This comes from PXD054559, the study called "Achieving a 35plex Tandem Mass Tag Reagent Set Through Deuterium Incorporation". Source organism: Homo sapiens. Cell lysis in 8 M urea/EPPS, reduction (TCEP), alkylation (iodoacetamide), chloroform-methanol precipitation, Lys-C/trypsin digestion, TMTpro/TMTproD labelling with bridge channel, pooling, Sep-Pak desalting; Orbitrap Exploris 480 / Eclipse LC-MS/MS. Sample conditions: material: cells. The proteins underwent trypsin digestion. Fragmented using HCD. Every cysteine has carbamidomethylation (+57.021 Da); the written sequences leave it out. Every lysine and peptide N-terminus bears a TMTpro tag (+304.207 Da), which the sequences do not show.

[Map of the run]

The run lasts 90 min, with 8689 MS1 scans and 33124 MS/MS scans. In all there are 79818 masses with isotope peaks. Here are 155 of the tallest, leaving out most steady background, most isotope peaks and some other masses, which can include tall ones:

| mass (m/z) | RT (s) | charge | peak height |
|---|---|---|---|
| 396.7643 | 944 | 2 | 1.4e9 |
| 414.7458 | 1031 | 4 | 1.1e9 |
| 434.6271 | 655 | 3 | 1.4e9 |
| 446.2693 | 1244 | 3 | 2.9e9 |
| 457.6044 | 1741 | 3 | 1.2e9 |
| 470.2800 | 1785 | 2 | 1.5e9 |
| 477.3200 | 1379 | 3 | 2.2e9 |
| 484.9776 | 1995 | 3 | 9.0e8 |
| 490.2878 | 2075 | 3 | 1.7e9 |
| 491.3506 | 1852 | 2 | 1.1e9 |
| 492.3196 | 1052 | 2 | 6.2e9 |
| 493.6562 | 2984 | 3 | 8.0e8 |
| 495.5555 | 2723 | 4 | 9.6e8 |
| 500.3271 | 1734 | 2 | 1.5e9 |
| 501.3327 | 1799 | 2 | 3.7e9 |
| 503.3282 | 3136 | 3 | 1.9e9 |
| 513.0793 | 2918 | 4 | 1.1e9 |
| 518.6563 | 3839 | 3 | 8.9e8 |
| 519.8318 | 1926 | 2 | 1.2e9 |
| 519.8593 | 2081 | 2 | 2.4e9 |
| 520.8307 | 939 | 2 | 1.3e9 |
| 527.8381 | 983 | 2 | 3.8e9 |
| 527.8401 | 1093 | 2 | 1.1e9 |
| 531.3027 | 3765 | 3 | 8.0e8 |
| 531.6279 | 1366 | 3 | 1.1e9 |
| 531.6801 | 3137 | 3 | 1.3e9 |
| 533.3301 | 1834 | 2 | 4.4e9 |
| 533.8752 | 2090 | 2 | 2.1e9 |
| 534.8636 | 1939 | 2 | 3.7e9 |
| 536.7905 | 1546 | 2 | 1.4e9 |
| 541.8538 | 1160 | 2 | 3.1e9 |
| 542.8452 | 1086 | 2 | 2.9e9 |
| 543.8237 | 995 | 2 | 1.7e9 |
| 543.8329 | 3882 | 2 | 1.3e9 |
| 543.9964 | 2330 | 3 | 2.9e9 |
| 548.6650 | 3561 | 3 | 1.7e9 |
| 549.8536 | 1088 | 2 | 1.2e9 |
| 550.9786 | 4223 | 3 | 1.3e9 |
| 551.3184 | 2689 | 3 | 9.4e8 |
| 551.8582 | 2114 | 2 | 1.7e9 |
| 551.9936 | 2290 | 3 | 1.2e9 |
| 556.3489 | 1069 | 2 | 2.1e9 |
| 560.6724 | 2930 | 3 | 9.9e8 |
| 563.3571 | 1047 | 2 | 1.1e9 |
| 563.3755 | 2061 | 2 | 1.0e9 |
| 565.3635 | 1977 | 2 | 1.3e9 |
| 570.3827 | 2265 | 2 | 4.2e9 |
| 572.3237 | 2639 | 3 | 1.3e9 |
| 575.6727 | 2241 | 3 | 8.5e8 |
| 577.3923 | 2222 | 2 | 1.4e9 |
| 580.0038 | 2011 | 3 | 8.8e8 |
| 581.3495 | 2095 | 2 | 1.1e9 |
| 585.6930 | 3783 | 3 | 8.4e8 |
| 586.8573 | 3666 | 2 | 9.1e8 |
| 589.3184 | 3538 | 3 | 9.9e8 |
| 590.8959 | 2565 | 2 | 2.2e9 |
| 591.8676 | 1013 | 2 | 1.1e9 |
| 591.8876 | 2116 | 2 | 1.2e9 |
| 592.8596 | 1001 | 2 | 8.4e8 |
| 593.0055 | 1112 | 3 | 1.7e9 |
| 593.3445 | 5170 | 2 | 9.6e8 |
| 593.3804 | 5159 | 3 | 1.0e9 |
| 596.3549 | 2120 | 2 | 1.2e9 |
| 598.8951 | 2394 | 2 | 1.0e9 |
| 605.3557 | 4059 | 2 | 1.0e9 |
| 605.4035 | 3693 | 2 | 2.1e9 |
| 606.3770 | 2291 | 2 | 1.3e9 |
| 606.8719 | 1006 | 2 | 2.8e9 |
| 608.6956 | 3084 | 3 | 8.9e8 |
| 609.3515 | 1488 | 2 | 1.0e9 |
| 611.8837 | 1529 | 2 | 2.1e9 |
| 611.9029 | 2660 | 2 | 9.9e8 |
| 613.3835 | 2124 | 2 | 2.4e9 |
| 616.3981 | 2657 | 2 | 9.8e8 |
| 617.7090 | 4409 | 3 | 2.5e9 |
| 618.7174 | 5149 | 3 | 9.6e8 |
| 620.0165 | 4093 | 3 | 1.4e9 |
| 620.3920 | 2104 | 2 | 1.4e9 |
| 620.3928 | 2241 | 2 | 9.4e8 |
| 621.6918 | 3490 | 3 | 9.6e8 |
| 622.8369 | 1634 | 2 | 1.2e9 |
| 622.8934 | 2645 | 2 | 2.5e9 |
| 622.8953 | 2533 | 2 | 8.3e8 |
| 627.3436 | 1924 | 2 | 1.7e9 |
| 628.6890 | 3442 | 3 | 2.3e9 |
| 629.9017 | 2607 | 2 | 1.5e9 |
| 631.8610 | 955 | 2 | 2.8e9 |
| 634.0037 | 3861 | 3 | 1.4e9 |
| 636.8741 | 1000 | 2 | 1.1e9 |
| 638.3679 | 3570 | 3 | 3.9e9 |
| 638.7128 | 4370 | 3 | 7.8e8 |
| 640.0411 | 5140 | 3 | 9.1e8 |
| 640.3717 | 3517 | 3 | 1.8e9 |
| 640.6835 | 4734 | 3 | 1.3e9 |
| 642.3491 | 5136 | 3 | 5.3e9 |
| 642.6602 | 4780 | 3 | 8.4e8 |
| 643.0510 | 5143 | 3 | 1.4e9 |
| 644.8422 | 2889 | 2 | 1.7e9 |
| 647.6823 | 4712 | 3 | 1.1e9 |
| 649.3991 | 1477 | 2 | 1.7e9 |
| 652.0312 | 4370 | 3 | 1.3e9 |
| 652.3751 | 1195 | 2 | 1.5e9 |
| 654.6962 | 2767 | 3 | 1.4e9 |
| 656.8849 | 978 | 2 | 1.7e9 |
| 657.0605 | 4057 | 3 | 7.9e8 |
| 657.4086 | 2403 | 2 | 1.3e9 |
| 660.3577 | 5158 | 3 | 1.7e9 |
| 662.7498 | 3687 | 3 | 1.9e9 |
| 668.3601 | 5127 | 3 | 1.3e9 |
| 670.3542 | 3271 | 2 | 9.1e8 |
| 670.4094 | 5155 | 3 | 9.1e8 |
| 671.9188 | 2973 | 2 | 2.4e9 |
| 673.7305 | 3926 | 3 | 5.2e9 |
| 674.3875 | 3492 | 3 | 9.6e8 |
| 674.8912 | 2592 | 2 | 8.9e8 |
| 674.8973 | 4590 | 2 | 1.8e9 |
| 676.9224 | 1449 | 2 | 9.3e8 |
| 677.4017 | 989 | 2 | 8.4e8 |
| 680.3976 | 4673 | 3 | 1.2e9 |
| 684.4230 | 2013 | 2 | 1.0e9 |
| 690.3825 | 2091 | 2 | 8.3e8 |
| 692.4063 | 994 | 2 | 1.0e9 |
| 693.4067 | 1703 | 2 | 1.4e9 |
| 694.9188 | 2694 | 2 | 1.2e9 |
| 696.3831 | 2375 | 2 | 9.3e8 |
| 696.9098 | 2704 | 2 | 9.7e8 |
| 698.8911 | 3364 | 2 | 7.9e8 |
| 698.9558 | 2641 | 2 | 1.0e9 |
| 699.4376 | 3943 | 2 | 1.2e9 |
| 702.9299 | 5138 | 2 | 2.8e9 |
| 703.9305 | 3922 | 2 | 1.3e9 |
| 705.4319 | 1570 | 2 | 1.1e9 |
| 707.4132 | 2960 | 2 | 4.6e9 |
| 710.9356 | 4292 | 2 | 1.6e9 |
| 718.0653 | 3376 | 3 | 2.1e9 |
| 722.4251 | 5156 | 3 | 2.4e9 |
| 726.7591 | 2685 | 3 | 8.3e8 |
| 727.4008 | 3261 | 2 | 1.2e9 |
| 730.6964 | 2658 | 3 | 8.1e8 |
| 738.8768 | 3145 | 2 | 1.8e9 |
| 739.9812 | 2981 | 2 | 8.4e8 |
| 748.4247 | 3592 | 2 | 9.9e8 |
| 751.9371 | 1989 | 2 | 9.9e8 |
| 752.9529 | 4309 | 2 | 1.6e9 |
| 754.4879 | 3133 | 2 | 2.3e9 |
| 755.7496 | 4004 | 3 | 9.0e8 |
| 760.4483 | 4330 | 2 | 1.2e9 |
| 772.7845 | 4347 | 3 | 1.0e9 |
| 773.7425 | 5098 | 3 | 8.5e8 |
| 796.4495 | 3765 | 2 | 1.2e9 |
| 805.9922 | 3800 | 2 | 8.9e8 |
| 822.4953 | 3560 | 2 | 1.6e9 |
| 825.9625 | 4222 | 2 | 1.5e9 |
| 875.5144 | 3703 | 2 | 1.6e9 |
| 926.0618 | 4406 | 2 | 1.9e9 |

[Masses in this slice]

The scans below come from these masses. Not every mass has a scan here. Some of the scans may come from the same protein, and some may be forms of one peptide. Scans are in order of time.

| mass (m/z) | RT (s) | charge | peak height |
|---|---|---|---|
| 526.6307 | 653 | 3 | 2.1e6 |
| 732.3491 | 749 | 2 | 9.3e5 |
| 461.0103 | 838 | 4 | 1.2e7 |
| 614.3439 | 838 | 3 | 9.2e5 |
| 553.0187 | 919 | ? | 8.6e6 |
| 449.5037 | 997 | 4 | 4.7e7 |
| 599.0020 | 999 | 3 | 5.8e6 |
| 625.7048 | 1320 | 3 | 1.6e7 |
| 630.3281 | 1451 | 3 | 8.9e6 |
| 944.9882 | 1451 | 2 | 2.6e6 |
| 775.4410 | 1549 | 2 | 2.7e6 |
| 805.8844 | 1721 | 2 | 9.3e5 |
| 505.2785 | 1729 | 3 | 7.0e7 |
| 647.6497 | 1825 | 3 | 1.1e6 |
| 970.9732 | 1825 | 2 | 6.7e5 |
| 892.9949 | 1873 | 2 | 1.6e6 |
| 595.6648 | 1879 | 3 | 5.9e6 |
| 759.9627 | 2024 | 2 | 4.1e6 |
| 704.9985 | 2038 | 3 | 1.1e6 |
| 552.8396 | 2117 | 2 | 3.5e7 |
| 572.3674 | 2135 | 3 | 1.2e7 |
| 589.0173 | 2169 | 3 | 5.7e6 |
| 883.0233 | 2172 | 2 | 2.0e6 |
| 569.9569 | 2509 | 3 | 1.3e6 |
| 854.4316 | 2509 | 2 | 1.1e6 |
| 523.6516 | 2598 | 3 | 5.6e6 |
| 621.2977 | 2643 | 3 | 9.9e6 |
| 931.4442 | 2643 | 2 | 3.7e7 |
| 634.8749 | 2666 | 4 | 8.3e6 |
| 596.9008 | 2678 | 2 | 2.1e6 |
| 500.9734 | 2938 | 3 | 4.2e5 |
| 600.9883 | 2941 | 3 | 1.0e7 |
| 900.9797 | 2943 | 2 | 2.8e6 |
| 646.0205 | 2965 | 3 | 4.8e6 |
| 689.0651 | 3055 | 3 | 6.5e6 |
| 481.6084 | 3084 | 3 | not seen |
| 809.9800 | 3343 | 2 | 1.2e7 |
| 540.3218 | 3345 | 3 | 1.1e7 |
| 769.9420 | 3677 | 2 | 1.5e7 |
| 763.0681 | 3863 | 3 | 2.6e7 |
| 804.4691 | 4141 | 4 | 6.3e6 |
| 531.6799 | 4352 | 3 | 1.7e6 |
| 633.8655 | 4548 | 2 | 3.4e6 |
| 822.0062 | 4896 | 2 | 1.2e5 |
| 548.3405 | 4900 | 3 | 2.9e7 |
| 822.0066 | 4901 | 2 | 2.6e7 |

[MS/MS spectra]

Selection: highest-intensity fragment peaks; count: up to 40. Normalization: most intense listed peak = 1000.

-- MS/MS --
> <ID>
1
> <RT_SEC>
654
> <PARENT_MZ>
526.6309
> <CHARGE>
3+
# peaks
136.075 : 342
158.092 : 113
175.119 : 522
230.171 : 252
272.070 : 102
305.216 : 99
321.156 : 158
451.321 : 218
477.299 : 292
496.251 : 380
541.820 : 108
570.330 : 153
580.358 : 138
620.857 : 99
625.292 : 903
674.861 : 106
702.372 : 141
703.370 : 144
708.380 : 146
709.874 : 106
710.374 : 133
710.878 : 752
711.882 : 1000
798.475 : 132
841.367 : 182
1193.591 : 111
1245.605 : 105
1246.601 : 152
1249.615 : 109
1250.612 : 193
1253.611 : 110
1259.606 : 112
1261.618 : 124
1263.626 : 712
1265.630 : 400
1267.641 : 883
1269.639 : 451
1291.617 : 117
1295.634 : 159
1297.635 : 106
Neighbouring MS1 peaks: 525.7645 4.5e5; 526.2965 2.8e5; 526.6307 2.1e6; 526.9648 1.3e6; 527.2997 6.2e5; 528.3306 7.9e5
Sequence: KTDEGTYR [99%]
Fragment assignments:
175.119,y1
496.251,y4
625.292,y5
841.367,y7
477.299,b3^2
541.820,b4^2
570.330,b5^2
620.857,b6^2
158.092,y1-17
321.156,y2-17
136.075,imm Y
305.216,whole tag

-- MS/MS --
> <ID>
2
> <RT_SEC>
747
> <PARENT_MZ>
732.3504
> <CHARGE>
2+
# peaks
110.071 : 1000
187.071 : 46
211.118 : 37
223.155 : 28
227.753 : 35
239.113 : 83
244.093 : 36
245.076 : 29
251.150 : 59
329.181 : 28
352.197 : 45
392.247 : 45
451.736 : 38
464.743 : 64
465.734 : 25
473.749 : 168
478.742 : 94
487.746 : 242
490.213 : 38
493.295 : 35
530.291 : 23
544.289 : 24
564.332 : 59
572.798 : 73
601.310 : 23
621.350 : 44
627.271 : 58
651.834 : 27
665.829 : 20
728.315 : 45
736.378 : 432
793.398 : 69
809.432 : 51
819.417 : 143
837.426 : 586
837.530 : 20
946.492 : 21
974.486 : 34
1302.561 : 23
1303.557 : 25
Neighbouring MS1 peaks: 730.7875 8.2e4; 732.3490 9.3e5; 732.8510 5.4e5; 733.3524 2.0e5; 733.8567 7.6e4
Sequence: STAGDTHLGGED [99%]
Fragment assignments:
490.213,y5
627.271,y6
728.315,y7
392.247,b1
493.295,b2
564.332,b3
621.350,b4
736.378,b5
837.426,b6
974.486,b7
487.746,b7^2
544.289,b8^2
572.798,b9^2
601.310,b10^2
665.829,b11^2
245.076,y2-18
819.417,b6-18
478.742,b7-18^2
809.432,a6
946.492,a7
187.071,internal-GE
211.118,internal-TH-28
223.155,internal-HL-28
239.113,internal-TH
244.093,internal-AGD
251.150,internal-HL
352.197,internal-THL
110.071,imm H

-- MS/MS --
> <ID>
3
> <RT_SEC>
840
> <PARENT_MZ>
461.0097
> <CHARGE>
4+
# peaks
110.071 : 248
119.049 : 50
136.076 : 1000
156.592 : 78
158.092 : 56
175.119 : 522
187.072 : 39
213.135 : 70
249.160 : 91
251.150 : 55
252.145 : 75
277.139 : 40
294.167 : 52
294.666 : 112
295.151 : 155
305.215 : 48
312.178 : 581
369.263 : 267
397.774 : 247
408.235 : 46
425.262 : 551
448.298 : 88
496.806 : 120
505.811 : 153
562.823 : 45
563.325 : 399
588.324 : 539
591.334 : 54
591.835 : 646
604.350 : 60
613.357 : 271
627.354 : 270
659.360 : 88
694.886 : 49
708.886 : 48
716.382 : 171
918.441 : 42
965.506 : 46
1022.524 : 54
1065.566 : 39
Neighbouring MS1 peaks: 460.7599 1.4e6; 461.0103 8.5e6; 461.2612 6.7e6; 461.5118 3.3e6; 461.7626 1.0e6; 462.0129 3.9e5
Sequence: KGESDGAYIHR [99%]
Fragment assignments:
175.119,y1
312.178,y2
156.592,y2^2
425.262,y3
213.135,y3^2
588.324,y4
294.666,y4^2
659.360,y5
716.382,y6
918.441,y8
369.263,b1^2
397.774,b2^2
505.811,b4^2
563.325,b5^2
591.835,b6^2
627.354,b7^2
708.886,b8^2
158.092,y1-17
294.167,y2-18
295.151,y2-17
408.235,y3-17
496.806,b4-18^2
187.072,internal-GE
251.150,internal-IH
110.071,imm H
136.076,imm Y
305.215,whole tag

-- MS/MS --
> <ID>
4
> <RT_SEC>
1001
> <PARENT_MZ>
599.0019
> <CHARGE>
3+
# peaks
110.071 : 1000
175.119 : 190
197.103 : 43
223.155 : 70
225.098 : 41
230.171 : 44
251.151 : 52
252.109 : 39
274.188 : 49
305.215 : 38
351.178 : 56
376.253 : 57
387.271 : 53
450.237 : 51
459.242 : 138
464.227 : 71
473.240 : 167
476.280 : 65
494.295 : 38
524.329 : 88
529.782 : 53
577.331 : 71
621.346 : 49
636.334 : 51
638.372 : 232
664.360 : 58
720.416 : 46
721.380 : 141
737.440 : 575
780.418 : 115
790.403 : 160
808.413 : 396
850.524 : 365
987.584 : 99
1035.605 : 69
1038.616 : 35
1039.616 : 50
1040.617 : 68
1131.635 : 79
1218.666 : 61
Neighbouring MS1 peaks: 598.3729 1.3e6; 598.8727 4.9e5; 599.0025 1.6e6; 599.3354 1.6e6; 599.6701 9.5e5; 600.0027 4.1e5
Sequence: GNTSGSHIVNHLVR [99%]
Fragment assignments:
175.119,y1
274.188,y2
387.271,y3
524.329,y4
638.372,y5
737.440,y6
850.524,y7
987.584,y8
494.295,y8^2
1131.635,y10
1218.666,y11
476.280,b2
577.331,b3
664.360,b4
721.380,b5
808.413,b6
473.240,b7^2
529.782,b8^2
636.334,b10^2
621.346,y5-17
720.416,y6-17
790.403,b6-18
780.418,a6
197.103,internal-SH-28
223.155,internal-HI-28
225.098,internal-SH
251.151,internal-HI
252.109,internal-NH
351.178,internal-VNH
110.071,imm H
305.215,whole tag

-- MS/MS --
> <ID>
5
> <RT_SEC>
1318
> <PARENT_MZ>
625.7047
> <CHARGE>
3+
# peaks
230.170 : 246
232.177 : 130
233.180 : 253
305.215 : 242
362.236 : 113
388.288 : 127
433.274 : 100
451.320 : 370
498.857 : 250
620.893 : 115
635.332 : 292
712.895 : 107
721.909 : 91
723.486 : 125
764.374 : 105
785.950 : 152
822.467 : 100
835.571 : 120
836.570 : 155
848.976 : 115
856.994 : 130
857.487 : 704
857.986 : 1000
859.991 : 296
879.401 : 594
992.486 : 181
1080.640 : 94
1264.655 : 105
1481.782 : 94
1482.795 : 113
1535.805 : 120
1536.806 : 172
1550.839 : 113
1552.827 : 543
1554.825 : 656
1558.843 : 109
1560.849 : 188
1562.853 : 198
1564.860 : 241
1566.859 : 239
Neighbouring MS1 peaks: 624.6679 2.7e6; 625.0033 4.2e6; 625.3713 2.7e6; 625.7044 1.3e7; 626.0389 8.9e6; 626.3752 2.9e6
Sequence: GASDEDIKK [70%]; or GASDEDLKK [30%]
The sequence fits with Ile and with Leu.
Fragment assignments, taking the likeliest candidate:
451.320,y1
498.857,y3^2
620.893,y5^2
362.236,b1
433.274,b2
635.332,b4
764.374,b5
879.401,b6
992.486,b7
712.895,b8^2
305.215,whole tag

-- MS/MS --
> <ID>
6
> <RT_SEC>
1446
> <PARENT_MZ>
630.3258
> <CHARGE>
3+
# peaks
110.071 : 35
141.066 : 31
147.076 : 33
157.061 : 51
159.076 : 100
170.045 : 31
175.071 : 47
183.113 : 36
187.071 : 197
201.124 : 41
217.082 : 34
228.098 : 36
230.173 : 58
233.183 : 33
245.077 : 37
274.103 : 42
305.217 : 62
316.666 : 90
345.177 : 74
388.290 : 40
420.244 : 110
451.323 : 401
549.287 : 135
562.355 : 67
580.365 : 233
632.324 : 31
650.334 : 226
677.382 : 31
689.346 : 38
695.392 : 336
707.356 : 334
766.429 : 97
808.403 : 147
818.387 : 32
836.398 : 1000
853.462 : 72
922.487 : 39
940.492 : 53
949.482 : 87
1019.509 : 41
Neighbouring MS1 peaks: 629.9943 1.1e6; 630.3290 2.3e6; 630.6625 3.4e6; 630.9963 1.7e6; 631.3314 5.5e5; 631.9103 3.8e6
Sequence: DETGELSSADEK [99%]
Fragment assignments:
451.323,y1
580.365,y2
695.392,y3
766.429,y4
853.462,y5
940.492,y6
420.244,b1
549.287,b2
650.334,b3
707.356,b4
836.398,b5
949.482,b6
562.355,y2-18
677.382,y3-18
922.487,y6-18
632.324,b3-18
689.346,b4-18
818.387,b5-18
808.403,a5
141.066,internal-TG-18
147.076,internal-SS-28
157.061,internal-SS-18
159.076,internal-TG
175.071,internal-SS
183.113,internal-LS-18
187.071,internal-GE
201.124,internal-LS
217.082,internal-DE-28
245.077,internal-DE
274.103,internal-SAD
305.217,whole tag

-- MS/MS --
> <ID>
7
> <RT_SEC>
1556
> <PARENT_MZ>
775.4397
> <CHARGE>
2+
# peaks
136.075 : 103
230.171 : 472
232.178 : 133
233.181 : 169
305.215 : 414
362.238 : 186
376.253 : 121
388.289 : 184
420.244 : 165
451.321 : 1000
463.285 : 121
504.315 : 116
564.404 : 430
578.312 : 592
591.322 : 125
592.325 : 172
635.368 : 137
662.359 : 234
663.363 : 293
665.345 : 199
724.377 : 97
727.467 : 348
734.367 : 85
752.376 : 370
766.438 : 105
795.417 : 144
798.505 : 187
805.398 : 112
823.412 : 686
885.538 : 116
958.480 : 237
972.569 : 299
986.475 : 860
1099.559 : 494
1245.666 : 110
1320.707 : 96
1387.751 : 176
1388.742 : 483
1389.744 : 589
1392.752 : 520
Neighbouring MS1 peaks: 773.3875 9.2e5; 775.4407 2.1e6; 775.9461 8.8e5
Sequence: GTDSSAYIK [99%]
Fragment assignments:
451.321,y1
564.404,y2
727.467,y3
798.505,y4
885.538,y5
972.569,y6
362.238,b1
463.285,b2
578.312,b3
665.345,b4
752.376,b5
823.412,b6
986.475,b7
1099.559,b8
734.367,b5-18
805.398,b6-18
724.377,a5
795.417,a6
958.480,a7
766.438,parent-18^2
136.075,imm Y
305.215,whole tag

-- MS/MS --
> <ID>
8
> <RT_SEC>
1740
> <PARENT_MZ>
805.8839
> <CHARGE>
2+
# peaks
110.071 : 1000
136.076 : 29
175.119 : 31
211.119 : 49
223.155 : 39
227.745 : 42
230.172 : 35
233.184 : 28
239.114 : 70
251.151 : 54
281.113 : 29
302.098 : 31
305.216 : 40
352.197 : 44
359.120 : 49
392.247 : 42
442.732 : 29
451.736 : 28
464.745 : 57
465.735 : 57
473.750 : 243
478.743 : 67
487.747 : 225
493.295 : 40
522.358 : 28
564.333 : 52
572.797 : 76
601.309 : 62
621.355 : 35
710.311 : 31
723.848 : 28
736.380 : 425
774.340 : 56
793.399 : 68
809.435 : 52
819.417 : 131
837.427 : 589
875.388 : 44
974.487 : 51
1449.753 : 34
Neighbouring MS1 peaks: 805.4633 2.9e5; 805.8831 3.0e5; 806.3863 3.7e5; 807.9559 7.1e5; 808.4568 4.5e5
Relative to scan 2, the neutral mass is about 147.07 Da heavier. Shared peaks include that scan's b3, b4, b5, b6, b7, b7^2, b9^2 and b10^2. Moved by the same mass: scan 2's y6 to 774.340 (y7 here), y7 to 875.388 (y8 here).
Sequence: STAGDTHLGGEDF [99%]
Fragment assignments:
281.113,y2
774.340,y7
875.388,y8
392.247,b1
493.295,b2
564.333,b3
621.355,b4
736.380,b5
837.427,b6
974.487,b7
487.747,b7^2
572.797,b9^2
601.309,b10^2
819.417,b6-18
478.743,b7-18^2
809.435,a6
211.119,internal-TH-28
223.155,internal-HL-28
239.114,internal-TH
251.151,internal-HL
302.098,internal-GED
352.197,internal-THL
359.120,internal-GGED
110.071,imm H
305.216,whole tag

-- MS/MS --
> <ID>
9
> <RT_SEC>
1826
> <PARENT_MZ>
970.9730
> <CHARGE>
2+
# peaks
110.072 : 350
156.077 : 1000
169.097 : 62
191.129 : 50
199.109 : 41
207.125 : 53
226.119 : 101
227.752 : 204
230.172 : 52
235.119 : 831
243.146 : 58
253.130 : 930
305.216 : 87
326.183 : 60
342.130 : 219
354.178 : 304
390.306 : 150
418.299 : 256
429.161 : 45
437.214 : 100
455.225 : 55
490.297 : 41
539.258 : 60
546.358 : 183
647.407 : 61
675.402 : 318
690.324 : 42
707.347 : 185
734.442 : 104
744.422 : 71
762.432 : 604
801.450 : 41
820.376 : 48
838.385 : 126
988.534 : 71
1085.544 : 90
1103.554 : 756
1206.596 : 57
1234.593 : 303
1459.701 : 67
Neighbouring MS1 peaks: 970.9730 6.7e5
Sequence: LQESPEDMPAGQTPH [99%]
Fragment assignments:
156.077,y1
253.130,y2
354.178,y3
539.258,y5
707.347,y7
838.385,y8
418.299,b1
546.358,b2
675.402,b3
762.432,b4
988.534,b6
1103.554,b7
1234.593,b8
1459.701,b11
235.119,y2-18
690.324,y7-17
820.376,y8-18
744.422,b4-18
1085.544,b7-18
390.306,a1
647.407,a3
734.442,a4
1206.596,a8
169.097,internal-PA
199.109,internal-TP
226.119,internal-PAG
342.130,internal-PED
429.161,internal-SPED
455.225,internal-PAGQT
110.072,imm H
305.216,whole tag

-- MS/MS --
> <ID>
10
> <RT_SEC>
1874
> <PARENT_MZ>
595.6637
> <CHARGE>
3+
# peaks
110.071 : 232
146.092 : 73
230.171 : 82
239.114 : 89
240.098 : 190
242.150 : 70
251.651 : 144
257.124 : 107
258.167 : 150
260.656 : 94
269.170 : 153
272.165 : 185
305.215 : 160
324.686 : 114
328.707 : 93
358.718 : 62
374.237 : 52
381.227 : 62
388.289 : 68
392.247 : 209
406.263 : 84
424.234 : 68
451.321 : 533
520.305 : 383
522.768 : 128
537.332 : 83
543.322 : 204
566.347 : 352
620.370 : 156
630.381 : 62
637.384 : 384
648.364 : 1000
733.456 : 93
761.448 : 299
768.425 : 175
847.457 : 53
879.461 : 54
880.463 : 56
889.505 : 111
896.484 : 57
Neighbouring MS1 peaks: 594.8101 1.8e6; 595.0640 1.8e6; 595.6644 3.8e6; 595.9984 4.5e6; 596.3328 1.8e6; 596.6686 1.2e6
Sequence: SQQIQQMADK [99%]
Fragment assignments:
451.321,y1
566.347,y2
637.384,y3
768.425,y4
896.484,y5
392.247,b1
520.305,b2
648.364,b3
761.448,b4
889.505,b5
879.461,y5-17
620.370,a3
733.456,a4
242.150,internal-QI
257.124,internal-QQ
305.215,whole tag
880.463,y5-17 13C

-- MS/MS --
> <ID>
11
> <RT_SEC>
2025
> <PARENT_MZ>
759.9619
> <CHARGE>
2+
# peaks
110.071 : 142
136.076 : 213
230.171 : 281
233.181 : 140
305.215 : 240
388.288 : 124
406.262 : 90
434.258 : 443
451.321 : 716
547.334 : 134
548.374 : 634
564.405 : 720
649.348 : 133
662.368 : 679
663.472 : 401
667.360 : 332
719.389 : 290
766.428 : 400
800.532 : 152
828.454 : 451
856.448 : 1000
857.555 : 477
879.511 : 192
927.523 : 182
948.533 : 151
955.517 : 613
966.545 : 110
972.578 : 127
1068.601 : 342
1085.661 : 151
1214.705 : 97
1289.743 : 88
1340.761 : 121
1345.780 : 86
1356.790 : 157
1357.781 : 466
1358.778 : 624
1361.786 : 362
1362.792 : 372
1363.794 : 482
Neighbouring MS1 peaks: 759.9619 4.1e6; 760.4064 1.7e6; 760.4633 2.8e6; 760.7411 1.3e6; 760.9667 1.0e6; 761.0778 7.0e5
Sequence: ELDGHVLK [99%]
Fragment assignments:
451.321,y1
564.405,y2
663.472,y3
800.532,y4
857.555,y5
972.578,y6
1085.661,y7
434.258,b1
662.368,b3
719.389,b4
856.448,b5
955.517,b6
1068.601,b7
406.262,a1
828.454,a5
927.523,a6
110.071,imm H
305.215,whole tag

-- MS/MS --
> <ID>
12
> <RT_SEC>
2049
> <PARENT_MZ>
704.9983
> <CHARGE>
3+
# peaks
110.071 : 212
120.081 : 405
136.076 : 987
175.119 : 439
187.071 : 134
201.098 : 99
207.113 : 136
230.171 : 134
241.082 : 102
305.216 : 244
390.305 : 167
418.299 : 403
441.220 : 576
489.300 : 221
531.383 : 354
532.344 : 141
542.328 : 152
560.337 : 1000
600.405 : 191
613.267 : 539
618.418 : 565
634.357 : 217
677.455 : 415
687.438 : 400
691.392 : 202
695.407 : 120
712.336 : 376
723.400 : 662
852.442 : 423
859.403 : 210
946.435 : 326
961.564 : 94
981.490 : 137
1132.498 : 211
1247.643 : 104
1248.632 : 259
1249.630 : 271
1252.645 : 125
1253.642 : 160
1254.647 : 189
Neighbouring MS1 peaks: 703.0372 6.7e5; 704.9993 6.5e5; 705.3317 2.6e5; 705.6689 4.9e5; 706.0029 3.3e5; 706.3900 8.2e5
Sequence: PSAYEEGESFVGDHER [99%]
Fragment assignments:
175.119,y1
441.220,y3
613.267,y5
712.336,y6
859.403,y7
946.435,y8
1132.498,y10
489.300,b2
560.337,b3
723.400,b4
852.442,b5
981.490,b6
542.328,b3-18
532.344,a3
695.407,a4
187.071,internal-EG
110.071,imm H
120.081,imm F
136.076,imm Y
305.216,whole tag

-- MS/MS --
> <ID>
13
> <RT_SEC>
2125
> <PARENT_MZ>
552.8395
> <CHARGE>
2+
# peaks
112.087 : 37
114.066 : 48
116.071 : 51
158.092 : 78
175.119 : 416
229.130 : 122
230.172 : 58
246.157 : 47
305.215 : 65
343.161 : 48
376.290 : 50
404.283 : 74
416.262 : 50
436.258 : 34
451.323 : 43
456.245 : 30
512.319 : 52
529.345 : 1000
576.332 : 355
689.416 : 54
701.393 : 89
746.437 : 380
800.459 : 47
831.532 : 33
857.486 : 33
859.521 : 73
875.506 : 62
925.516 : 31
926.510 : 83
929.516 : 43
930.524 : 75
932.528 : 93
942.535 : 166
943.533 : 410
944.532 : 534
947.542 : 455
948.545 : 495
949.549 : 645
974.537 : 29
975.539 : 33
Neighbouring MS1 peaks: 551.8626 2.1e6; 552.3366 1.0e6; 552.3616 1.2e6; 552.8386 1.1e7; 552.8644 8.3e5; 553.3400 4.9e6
Sequence: VGDLGIAR [99%]
Fragment assignments:
175.119,y1
246.157,y2
416.262,y4
529.345,y5
701.393,y7
404.283,b1
576.332,b3
689.416,b4
746.437,b5
859.521,b6
158.092,y1-17
229.130,y2-17
512.319,y5-17
376.290,a1
831.532,a6
343.161,internal-GDLG
112.087,imm R-17
305.215,whole tag

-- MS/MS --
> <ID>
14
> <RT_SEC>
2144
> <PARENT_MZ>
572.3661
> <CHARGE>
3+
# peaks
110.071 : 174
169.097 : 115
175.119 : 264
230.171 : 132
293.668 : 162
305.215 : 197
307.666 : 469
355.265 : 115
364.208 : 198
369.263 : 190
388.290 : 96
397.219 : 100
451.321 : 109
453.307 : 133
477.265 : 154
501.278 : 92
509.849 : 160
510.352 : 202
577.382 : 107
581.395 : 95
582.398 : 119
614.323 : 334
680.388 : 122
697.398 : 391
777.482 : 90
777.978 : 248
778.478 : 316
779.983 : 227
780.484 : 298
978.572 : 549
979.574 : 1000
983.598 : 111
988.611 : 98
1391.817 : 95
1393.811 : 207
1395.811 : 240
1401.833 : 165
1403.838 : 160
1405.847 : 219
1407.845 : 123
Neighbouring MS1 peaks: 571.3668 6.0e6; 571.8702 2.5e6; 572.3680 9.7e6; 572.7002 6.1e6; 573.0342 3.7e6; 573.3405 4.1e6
Sequence: KPALPVSPAAR [99%]
Fragment assignments:
175.119,y1
501.278,y5
697.398,y7
978.572,y10
369.263,b1^2
453.307,b3^2
509.849,b4^2
397.219,y4-17
305.215,whole tag
510.352,b4^2 13C

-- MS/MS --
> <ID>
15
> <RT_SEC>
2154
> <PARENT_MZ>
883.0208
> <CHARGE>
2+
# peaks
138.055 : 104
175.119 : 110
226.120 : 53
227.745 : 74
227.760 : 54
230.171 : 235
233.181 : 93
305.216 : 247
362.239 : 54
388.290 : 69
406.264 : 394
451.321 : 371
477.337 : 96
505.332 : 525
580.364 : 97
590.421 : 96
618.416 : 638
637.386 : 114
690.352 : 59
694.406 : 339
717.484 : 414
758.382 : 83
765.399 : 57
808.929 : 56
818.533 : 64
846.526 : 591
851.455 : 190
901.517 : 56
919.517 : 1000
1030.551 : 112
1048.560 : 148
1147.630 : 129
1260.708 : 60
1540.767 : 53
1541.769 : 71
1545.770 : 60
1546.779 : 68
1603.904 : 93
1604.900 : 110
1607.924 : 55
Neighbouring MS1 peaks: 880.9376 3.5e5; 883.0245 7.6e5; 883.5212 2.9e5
Sequence: TVIVEPQGGEK [99%]
Fragment assignments:
451.321,y1
580.364,y2
637.386,y3
694.406,y4
919.517,y6
1048.560,y7
1147.630,y8
1260.708,y9
406.264,b1
505.332,b2
618.416,b3
717.484,b4
846.526,b5
1030.551,y7-18
477.337,a2
590.421,a3
818.533,a5
226.120,internal-PQ
305.216,whole tag

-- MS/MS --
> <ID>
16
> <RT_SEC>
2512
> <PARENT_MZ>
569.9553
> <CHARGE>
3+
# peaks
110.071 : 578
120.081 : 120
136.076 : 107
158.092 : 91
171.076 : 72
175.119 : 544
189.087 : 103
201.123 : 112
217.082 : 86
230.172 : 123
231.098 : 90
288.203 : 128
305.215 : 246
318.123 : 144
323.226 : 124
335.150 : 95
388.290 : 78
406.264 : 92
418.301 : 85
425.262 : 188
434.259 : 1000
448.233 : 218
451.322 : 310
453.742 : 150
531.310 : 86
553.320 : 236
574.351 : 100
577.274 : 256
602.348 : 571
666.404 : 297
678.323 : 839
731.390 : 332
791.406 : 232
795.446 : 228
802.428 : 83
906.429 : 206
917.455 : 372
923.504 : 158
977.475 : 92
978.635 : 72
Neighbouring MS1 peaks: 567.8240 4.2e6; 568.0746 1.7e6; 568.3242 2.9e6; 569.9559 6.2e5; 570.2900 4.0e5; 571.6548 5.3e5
Sequence: EPAEADITELCR [99%]
Fragment assignments:
175.119,y1
335.150,y2
448.233,y3
577.274,y4
678.323,y5
791.406,y6
906.429,y7
977.475,y8
434.259,b1
531.310,b2
602.348,b3
731.390,b4
802.428,b5
917.455,b6
158.092,y1-17
318.123,y2-17
406.264,a1
574.351,a3
231.098,internal-TE
305.215,whole tag

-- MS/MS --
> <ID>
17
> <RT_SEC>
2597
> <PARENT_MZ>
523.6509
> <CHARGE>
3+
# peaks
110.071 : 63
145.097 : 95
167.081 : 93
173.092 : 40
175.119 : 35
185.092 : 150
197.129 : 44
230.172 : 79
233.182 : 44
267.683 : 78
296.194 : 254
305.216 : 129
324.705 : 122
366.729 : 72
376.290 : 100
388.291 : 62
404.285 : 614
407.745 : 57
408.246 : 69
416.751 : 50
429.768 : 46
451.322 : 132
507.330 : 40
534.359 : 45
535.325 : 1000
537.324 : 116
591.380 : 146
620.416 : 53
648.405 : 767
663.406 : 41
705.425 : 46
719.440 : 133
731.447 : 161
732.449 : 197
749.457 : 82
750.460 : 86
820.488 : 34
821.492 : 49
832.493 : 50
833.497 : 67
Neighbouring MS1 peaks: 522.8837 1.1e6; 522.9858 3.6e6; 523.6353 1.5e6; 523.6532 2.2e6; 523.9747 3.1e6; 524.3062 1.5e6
Sequence: VMLTTAGGT(-18.01)K [90%]
Fragment assignments:
451.322,y1
534.359,y2
267.683,y2^2
591.380,y3
296.194,y3^2
324.705,y4^2
719.440,y5
820.488,y6
404.285,b1
535.325,b2
648.405,b3
749.457,b4
731.447,b4-18
832.493,b5-18
376.290,a1
507.330,a2
620.416,a3
145.097,internal-TA-28
173.092,internal-TA
305.216,whole tag

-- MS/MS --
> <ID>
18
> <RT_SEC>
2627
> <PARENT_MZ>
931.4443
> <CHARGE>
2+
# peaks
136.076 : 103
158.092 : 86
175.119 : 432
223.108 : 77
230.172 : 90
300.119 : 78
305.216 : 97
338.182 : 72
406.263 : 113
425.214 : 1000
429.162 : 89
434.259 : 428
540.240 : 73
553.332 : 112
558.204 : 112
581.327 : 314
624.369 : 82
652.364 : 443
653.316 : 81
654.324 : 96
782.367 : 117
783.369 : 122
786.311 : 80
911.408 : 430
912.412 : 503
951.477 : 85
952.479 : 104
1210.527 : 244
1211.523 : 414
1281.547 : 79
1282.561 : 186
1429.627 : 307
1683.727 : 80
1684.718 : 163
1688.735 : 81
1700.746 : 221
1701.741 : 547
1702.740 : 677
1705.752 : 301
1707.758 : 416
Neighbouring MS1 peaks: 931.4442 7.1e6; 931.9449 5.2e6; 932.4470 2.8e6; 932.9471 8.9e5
Sequence: EFAPSDEELDSYR [99%]
Fragment assignments:
175.119,y1
338.182,y2
425.214,y3
540.240,y4
653.316,y5
782.367,y6
911.408,y7
1210.527,y10
1281.547,y11
434.259,b1
581.327,b2
652.364,b3
951.477,b6
158.092,y1-17
406.263,a1
553.332,a2
624.369,a3
300.119,internal-PSD
429.162,internal-PSDE
558.204,internal-PSDEE
136.076,imm Y
305.216,whole tag

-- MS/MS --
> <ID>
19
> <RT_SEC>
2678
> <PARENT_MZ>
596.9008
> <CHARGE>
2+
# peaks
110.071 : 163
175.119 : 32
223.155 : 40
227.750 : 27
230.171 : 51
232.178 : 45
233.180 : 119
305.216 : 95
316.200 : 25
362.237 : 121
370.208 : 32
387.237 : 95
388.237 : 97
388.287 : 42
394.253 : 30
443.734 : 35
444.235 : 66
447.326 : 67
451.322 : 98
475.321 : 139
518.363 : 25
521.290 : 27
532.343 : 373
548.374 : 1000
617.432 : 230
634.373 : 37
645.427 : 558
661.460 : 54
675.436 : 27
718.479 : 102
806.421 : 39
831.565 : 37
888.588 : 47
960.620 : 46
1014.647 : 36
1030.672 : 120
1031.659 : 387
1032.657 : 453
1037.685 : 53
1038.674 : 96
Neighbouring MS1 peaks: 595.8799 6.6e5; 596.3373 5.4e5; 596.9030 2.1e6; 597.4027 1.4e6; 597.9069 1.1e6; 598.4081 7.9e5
Sequence: unassigned

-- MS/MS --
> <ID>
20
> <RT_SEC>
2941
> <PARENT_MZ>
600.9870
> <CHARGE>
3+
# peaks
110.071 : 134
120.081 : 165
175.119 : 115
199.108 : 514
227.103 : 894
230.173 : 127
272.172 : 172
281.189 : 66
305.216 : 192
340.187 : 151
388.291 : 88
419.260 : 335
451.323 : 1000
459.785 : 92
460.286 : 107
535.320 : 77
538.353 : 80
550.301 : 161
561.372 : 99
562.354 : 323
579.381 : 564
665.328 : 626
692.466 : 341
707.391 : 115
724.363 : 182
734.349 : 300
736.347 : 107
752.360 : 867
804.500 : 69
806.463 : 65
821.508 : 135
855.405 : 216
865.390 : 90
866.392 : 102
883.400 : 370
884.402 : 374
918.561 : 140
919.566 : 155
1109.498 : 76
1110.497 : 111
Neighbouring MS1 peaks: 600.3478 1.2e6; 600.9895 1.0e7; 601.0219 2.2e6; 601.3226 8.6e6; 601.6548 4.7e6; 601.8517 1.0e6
Sequence: NMDSMPELQK [99%]
Fragment assignments:
451.323,y1
579.381,y2
692.466,y3
821.508,y4
918.561,y5
459.785,y5^2
419.260,b1
550.301,b2
665.328,b3
752.360,b4
883.400,b5
1109.498,b7
561.372,y2-18
562.354,y2-17
734.349,b4-18
865.390,b5-18
724.363,a4
855.405,a5
199.108,internal-PE-28
227.103,internal-PE
340.187,internal-PEL
305.216,whole tag
460.286,y5^2 13C
884.402,b5 13C
919.566,y5 13C

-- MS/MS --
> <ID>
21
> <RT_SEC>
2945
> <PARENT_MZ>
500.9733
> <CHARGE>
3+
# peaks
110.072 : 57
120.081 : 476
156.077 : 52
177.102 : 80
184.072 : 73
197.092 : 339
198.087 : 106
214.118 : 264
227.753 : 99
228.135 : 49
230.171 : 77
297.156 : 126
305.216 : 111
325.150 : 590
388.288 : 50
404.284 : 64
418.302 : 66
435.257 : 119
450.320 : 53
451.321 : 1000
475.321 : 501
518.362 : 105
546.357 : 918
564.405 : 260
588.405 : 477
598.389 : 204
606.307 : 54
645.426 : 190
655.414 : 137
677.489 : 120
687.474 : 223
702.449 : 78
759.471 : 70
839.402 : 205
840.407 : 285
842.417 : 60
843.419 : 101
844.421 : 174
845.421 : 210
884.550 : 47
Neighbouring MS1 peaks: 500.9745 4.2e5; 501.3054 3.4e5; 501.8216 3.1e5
Sequence: LGAVGGSGFK [99%]
Fragment assignments:
451.321,y1
598.389,y2
655.414,y3
418.302,b1
475.321,b2
546.357,b3
645.426,b4
702.449,b5
759.471,b6
518.362,a3
214.118,internal-VGG
228.135,internal-GAV
120.081,imm F
305.216,whole tag

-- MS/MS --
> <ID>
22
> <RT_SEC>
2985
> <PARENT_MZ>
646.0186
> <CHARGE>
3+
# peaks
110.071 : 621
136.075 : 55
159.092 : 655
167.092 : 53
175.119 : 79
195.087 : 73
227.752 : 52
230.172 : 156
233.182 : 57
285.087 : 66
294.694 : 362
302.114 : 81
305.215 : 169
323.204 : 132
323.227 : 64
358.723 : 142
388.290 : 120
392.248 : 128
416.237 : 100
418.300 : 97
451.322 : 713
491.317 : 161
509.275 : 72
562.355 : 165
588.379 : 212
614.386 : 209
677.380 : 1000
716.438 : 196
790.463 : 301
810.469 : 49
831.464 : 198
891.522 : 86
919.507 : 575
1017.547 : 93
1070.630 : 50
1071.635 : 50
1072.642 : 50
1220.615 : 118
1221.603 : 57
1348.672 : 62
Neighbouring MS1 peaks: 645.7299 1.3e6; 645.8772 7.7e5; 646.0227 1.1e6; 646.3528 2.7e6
Sequence: SVADLEWDAGHK [99%]
Fragment assignments:
451.322,y1
588.379,y2
294.694,y2^2
323.204,y3^2
716.438,y4
358.723,y4^2
831.464,y5
416.237,y5^2
1017.547,y6
509.275,y6^2
392.248,b1
491.317,b2
562.355,b3
677.380,b4
790.463,b5
919.507,b6
1220.615,b8
1348.672,b10
167.092,internal-GH-28
195.087,internal-GH
302.114,internal-WD
110.071,imm H
159.092,imm W
305.215,whole tag

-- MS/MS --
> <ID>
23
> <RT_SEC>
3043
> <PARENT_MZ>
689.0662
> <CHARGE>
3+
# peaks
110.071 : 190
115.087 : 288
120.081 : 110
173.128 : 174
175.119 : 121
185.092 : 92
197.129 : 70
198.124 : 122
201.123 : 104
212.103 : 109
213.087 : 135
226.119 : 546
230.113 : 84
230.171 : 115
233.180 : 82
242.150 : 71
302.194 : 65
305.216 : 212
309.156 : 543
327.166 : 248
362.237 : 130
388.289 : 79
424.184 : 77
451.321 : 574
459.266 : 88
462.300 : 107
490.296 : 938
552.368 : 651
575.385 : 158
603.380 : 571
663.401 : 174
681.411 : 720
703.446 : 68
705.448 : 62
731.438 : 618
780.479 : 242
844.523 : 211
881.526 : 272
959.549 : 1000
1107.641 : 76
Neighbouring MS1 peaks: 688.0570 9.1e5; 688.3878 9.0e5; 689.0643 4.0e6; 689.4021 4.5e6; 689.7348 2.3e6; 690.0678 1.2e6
Sequence: GQIQLDPQTVETK [99%]
Fragment assignments:
451.321,y1
552.368,y2
681.411,y3
780.479,y4
881.526,y5
362.237,b1
490.296,b2
603.380,b3
731.438,b4
844.523,b5
959.549,b6
663.401,y3-18
462.300,a2
575.385,a3
703.446,a4
173.128,internal-TV-28
185.092,internal-DP-28
198.124,internal-PQ-28
201.123,internal-TV
212.103,internal-QT-18
213.087,internal-DP
226.119,internal-PQ
230.113,internal-QT
242.150,internal-QI
309.156,internal-PQT-18
327.166,internal-PQT
305.216,whole tag

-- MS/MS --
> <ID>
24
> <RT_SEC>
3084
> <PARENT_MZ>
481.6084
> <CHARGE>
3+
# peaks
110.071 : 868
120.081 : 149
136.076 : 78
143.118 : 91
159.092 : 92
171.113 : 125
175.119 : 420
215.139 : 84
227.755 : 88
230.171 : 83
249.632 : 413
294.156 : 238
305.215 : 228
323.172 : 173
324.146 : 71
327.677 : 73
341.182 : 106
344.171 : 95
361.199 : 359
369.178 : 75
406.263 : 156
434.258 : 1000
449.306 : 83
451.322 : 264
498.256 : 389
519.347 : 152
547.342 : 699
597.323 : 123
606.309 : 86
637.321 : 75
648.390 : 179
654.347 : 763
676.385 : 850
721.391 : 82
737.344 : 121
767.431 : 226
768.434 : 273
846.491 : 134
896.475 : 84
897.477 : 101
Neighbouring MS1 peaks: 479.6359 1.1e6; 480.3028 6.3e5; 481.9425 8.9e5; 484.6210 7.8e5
Sequence: ELEIGVHWR [99%]
Fragment assignments:
175.119,y1
361.199,y2
498.256,y3
249.632,y3^2
597.323,y4
654.347,y5
327.677,y5^2
767.431,y6
896.475,y7
434.258,b1
547.342,b2
676.385,b3
846.491,b5
344.171,y2-17
637.321,y5-17
406.263,a1
519.347,a2
648.390,a3
143.118,internal-IG-28
171.113,internal-IG
294.156,internal-GVH
324.146,internal-HW
110.071,imm H
159.092,imm W
305.215,whole tag

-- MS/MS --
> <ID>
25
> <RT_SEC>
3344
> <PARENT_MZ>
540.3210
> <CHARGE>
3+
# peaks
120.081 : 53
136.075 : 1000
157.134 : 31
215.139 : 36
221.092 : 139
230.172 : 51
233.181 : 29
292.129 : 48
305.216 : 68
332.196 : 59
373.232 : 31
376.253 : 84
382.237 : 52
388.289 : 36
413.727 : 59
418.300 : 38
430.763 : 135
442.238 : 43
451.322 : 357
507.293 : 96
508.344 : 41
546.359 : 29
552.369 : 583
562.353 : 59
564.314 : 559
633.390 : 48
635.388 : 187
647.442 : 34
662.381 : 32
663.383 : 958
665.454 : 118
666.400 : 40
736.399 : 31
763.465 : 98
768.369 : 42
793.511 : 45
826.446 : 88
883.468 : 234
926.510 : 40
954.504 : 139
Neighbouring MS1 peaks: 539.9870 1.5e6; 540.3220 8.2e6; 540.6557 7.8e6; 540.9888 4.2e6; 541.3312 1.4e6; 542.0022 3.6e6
Sequence: AMGVYGALTK [99%]
Fragment assignments:
451.322,y1
552.369,y2
665.454,y3
793.511,y5
376.253,b1
507.293,b2
564.314,b3
663.383,b4
826.446,b5
883.468,b6
954.504,b7
647.442,y3-18
635.388,a4
926.510,a7
215.139,internal-LT
221.092,internal-YG
292.129,internal-YGA
136.075,imm Y
305.216,whole tag

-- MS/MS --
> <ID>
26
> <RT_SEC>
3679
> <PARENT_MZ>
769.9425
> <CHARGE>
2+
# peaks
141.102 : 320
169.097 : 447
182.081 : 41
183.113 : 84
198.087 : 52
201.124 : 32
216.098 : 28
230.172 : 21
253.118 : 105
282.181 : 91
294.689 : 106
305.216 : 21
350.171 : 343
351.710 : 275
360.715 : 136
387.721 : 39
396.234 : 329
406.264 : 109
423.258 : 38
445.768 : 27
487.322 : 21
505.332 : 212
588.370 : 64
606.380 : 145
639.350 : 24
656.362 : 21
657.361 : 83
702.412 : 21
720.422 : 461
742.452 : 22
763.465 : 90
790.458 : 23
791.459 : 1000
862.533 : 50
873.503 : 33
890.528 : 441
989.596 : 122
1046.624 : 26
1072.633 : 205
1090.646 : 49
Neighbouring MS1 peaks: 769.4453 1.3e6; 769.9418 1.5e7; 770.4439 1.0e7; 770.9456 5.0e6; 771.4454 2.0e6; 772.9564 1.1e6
Sequence: TVTNAVVTVPAY [99%]
Fragment assignments:
182.081,y1
253.118,y2
350.171,y3
406.264,b1
505.332,b2
606.380,b3
720.422,b4
791.459,b5
890.528,b6
989.596,b7
1090.646,b8
487.322,b2-18
588.370,b3-18
702.412,b4-18
873.503,b6-17
1072.633,b8-18
763.465,a5
862.533,a6
141.102,internal-PA-28
169.097,internal-PA
183.113,internal-VT-18
198.087,internal-TN-18
201.124,internal-VT
216.098,internal-TN
305.216,whole tag

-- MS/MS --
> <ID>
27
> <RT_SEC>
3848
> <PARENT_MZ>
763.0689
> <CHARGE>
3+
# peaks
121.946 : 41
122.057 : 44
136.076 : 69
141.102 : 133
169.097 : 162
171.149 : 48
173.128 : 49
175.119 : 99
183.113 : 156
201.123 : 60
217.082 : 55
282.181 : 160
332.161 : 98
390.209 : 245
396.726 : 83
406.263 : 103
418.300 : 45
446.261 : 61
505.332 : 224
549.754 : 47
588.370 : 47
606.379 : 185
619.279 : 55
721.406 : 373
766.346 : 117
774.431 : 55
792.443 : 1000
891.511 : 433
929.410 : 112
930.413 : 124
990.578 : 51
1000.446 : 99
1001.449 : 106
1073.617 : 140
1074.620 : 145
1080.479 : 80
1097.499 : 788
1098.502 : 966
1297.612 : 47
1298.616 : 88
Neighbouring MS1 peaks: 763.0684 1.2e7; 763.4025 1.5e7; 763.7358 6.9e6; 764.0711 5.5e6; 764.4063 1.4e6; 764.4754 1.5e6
Against scan 26, this peptide measures about 748.31 Da heavier. Recurring here: that scan's b1, b2 and b3.
Sequence: TVTN(+0.98)AVVTVPAYFNDSQR [99%]
Fragment assignments:
175.119,y1
390.209,y3
619.279,y5
766.346,y6
929.410,y7
1000.446,y8
1097.499,y9
1297.612,y11
406.263,b1
505.332,b2
606.379,b3
721.406,b4
792.443,b5
891.511,b6
990.578,b7
1080.479,y9-17
588.370,b3-18
774.431,b5-18
1073.617,b8-18
141.102,internal-PA-28
169.097,internal-PA
173.128,internal-VT-28
183.113,internal-VT-18
201.123,internal-VT
217.082,internal-TN(+0.98)
332.161,internal-PAY
136.076,imm Y
930.413,y7 13C
1001.449,y8 13C
1074.620,b8-18 13C
1098.502,y9 13C

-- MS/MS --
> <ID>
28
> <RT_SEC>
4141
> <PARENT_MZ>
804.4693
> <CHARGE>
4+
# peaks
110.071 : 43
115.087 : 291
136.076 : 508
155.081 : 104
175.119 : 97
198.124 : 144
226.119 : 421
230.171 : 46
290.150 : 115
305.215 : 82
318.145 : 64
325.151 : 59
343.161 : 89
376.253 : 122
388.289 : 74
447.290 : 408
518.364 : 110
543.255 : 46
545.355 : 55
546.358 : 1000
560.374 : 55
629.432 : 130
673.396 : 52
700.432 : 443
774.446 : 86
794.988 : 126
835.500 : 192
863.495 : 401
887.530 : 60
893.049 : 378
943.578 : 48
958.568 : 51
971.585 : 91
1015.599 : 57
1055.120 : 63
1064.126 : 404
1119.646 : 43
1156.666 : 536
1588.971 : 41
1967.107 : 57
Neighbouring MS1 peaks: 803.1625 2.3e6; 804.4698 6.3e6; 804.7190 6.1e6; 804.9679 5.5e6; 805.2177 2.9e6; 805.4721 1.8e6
Sequence: AAVPGYPQPSGTPVKPTALTGTLQVR [99%]
Fragment assignments:
175.119,y1
673.396,y6
774.446,y7
887.530,y8
958.568,y9
1156.666,y11
1588.971,y12
794.988,y12^2
893.049,y14^2
943.578,y15^2
1015.599,y17^2
1064.126,y18^2
376.253,b1
447.290,b2
546.358,b3
700.432,b5
863.495,b6
1055.120,y18-18^2
1119.646,y19-17^2
518.364,a3
835.500,a6
155.081,internal-PG
198.124,internal-PQ-28
226.119,internal-PQ
318.145,internal-PGY
343.161,internal-PSGT
543.255,internal-PGYPQ
629.432,internal-PVK
136.076,imm Y
305.215,whole tag

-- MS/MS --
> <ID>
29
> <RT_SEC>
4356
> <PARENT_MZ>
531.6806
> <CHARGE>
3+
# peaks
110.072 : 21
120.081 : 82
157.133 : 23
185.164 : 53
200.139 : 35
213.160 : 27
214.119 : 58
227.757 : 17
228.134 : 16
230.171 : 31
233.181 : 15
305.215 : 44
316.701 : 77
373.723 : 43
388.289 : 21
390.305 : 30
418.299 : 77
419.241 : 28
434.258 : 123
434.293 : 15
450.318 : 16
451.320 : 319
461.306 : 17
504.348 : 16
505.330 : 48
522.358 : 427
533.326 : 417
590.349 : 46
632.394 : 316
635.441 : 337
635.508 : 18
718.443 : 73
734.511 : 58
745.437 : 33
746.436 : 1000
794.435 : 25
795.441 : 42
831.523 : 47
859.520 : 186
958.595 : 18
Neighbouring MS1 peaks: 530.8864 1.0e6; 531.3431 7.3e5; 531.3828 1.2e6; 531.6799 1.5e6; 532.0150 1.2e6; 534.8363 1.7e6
Sequence: EVVNIVLAK [99%]
Fragment assignments:
451.320,y1
522.358,y2
635.441,y3
734.511,y4
434.258,b1
533.326,b2
632.394,b3
746.436,b4
859.520,b5
958.595,b6
434.293,y1-17
504.348,y2-18
505.330,a2
718.443,a4
831.523,a5
185.164,internal-IV-28
200.139,internal-NI-28
213.160,internal-IV
214.119,internal-VN
228.134,internal-NI
305.215,whole tag

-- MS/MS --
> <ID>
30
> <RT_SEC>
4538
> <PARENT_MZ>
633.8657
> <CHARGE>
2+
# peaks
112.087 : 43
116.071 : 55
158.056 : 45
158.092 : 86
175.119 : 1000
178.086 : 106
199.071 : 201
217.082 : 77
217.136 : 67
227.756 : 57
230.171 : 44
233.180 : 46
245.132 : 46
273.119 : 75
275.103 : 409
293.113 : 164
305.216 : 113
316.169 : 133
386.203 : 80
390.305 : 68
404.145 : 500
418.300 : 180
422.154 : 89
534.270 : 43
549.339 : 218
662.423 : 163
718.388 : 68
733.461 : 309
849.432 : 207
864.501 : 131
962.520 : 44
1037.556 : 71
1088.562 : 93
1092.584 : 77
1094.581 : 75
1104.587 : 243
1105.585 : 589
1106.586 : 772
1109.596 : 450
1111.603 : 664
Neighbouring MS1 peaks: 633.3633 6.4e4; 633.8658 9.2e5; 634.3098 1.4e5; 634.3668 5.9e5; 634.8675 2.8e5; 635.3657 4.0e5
Sequence: IMIAMLDR [99%]
Fragment assignments:
175.119,y1
534.270,y4
718.388,y6
849.432,y7
418.300,b1
549.339,b2
662.423,b3
733.461,b4
864.501,b5
158.092,y1-17
273.119,y2-17
386.203,y3-17
390.305,a1
316.169,internal-MIA
112.087,imm R-17
305.216,whole tag

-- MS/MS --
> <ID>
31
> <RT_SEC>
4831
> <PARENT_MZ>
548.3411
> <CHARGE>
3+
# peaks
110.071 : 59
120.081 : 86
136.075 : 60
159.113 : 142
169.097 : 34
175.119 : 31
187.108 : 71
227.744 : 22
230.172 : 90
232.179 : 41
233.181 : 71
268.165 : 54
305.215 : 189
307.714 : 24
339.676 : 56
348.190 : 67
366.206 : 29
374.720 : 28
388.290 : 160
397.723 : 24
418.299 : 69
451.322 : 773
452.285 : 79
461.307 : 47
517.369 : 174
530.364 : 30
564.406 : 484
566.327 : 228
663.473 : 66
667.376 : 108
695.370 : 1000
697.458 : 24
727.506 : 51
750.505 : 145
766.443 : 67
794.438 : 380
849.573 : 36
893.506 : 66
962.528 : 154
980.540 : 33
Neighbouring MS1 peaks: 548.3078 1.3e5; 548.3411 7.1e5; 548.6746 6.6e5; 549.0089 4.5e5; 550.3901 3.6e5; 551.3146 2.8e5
Sequence: FNEVVSVLK [99%]
Fragment assignments:
451.322,y1
564.406,y2
663.473,y3
750.505,y4
849.573,y5
452.285,b1
566.327,b2
695.370,b3
794.438,b4
893.506,b5
980.540,b6
962.528,b6-18
667.376,a3
766.443,a4
159.113,internal-VS-28
169.097,internal-VS-18
187.108,internal-VS
120.081,imm F
305.215,whole tag

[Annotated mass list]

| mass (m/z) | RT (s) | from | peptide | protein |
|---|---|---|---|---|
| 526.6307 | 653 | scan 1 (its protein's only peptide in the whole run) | KTDEGTYR | NCAM1 (rests on one peptide) |
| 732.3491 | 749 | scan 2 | STAGDTHLGGED | HSPA8 (or a close relative) |
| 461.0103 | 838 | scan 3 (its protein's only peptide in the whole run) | KGESDGAYIHR | CCDC137 (rests on one peptide) |
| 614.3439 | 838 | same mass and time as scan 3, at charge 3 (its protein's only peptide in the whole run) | KGESDGAYIHR | CCDC137 (rests on one peptide) |
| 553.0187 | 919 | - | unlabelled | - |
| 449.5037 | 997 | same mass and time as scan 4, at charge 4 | GNTSGSHIVNHLVR | UPF1 |
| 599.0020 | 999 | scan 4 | GNTSGSHIVNHLVR | UPF1 |
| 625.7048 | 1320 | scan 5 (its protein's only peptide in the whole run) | GASDEDIKK (I or L uncertain) | DNAJB4 (or a close relative) (rests on one peptide) |
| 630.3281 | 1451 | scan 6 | DETGELSSADEK | UPF1 |
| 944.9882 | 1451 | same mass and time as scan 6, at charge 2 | DETGELSSADEK | UPF1 |
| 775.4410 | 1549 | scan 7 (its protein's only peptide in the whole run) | GTDSSAYIK | MFSD11 (rests on one peptide) |
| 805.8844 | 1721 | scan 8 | STAGDTHLGGEDF | HSPA8 (or a close relative) |
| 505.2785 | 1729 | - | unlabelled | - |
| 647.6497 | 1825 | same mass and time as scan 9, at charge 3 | LQESPEDMPAGQTPH | MCM4 |
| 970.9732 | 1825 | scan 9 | LQESPEDMPAGQTPH | MCM4 |
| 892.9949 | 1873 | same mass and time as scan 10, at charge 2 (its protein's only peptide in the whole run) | SQQIQQMADK | CIT (rests on one peptide) |
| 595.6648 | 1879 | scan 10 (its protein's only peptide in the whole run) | SQQIQQMADK | CIT (rests on one peptide) |
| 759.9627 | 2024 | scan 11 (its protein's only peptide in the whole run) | ELDGHVLK | PUM1 (or a close relative) (rests on one peptide) |
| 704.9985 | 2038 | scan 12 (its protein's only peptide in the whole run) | PSAYEEGESFVGDHER | NHS (rests on one peptide) |
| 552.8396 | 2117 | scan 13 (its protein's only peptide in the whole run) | VGDLGIAR | NEK4 (rests on one peptide) |
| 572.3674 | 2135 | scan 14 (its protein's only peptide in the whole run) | KPALPVSPAAR | SLC4A1AP (rests on one peptide) |
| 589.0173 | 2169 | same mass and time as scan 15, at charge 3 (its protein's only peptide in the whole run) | TVIVEPQGGEK | BRIP1 (rests on one peptide) |
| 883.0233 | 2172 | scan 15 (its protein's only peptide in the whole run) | TVIVEPQGGEK | BRIP1 (rests on one peptide) |
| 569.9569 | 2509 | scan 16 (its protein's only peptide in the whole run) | EPAEADITELCR | BLOC1S2 (rests on one peptide) |
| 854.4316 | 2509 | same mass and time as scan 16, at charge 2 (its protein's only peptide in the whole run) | EPAEADITELCR | BLOC1S2 (rests on one peptide) |
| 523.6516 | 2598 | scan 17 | VMLTTAGGT(-18.01)K | MYO6 |
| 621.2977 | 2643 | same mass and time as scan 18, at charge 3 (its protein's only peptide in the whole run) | EFAPSDEELDSYR | SPAG7 (rests on one peptide) |
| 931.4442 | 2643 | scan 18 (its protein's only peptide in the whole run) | EFAPSDEELDSYR | SPAG7 (rests on one peptide) |
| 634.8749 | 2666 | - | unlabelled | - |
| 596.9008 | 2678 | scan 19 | unlabelled | - |
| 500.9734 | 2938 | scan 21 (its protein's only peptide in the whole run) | LGAVGGSGFK | ELP1 (rests on one peptide) |
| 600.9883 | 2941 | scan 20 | NMDSMPELQK | UPF1 |
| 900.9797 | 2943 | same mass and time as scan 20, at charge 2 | NMDSMPELQK | UPF1 |
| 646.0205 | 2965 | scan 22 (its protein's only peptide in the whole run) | SVADLEWDAGHK | MTF2 (rests on one peptide) |
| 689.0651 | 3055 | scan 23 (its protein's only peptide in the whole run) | GQIQLDPQTVETK | ABR (rests on one peptide) |
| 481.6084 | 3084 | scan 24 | ELEIGVHWR | PKN3 |
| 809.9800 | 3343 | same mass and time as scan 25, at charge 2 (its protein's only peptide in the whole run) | AMGVYGALTK | STOML2 (rests on one peptide) |
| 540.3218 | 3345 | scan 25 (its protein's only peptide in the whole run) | AMGVYGALTK | STOML2 (rests on one peptide) |
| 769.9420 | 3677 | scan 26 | TVTNAVVTVPAY | HSPA8 |
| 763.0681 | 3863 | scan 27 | TVTN(+0.98)AVVTVPAYFNDSQR | HSPA8 |
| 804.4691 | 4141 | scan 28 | AAVPGYPQPSGTPVKPTALTGTLQVR | PKN3 |
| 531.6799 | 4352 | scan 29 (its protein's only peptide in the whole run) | EVVNIVLAK | LRIF1 (rests on one peptide) |
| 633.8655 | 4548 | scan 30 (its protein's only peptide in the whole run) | IMIAMLDR | GCA (rests on one peptide) |
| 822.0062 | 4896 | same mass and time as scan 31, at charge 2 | FNEVVSVLK | MYO6 |
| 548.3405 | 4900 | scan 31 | FNEVVSVLK | MYO6 |
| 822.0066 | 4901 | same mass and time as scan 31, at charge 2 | FNEVVSVLK | MYO6 |

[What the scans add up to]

- Scans 2, 8, 26 and 27: 4 peptides of Heat shock cognate 71 kDa protein (HSPA8, P11142). These scans cover residues 138-155 and 221-233 of its 646 residues. 2 of the peptides could also come from a close relative.
- Scans 4, 6 and 20: 3 peptides of Regulator of nonsense transcripts 1 (UPF1, Q92900). These scans cover residues 149-162, 578-587 and 593-604 of its 1129 residues.
- Scans 17 and 31: 2 peptides of Unconventional myosin-VI (MYO6, Q9UM54). These scans cover residues 394-403 and 853-861 of its 1294 residues.
- Scans 24 and 28: 2 peptides of Serine/threonine-protein kinase N3 (PKN3, Q6P5Z2). These scans cover residues 259-284 and 367-375 of its 889 residues.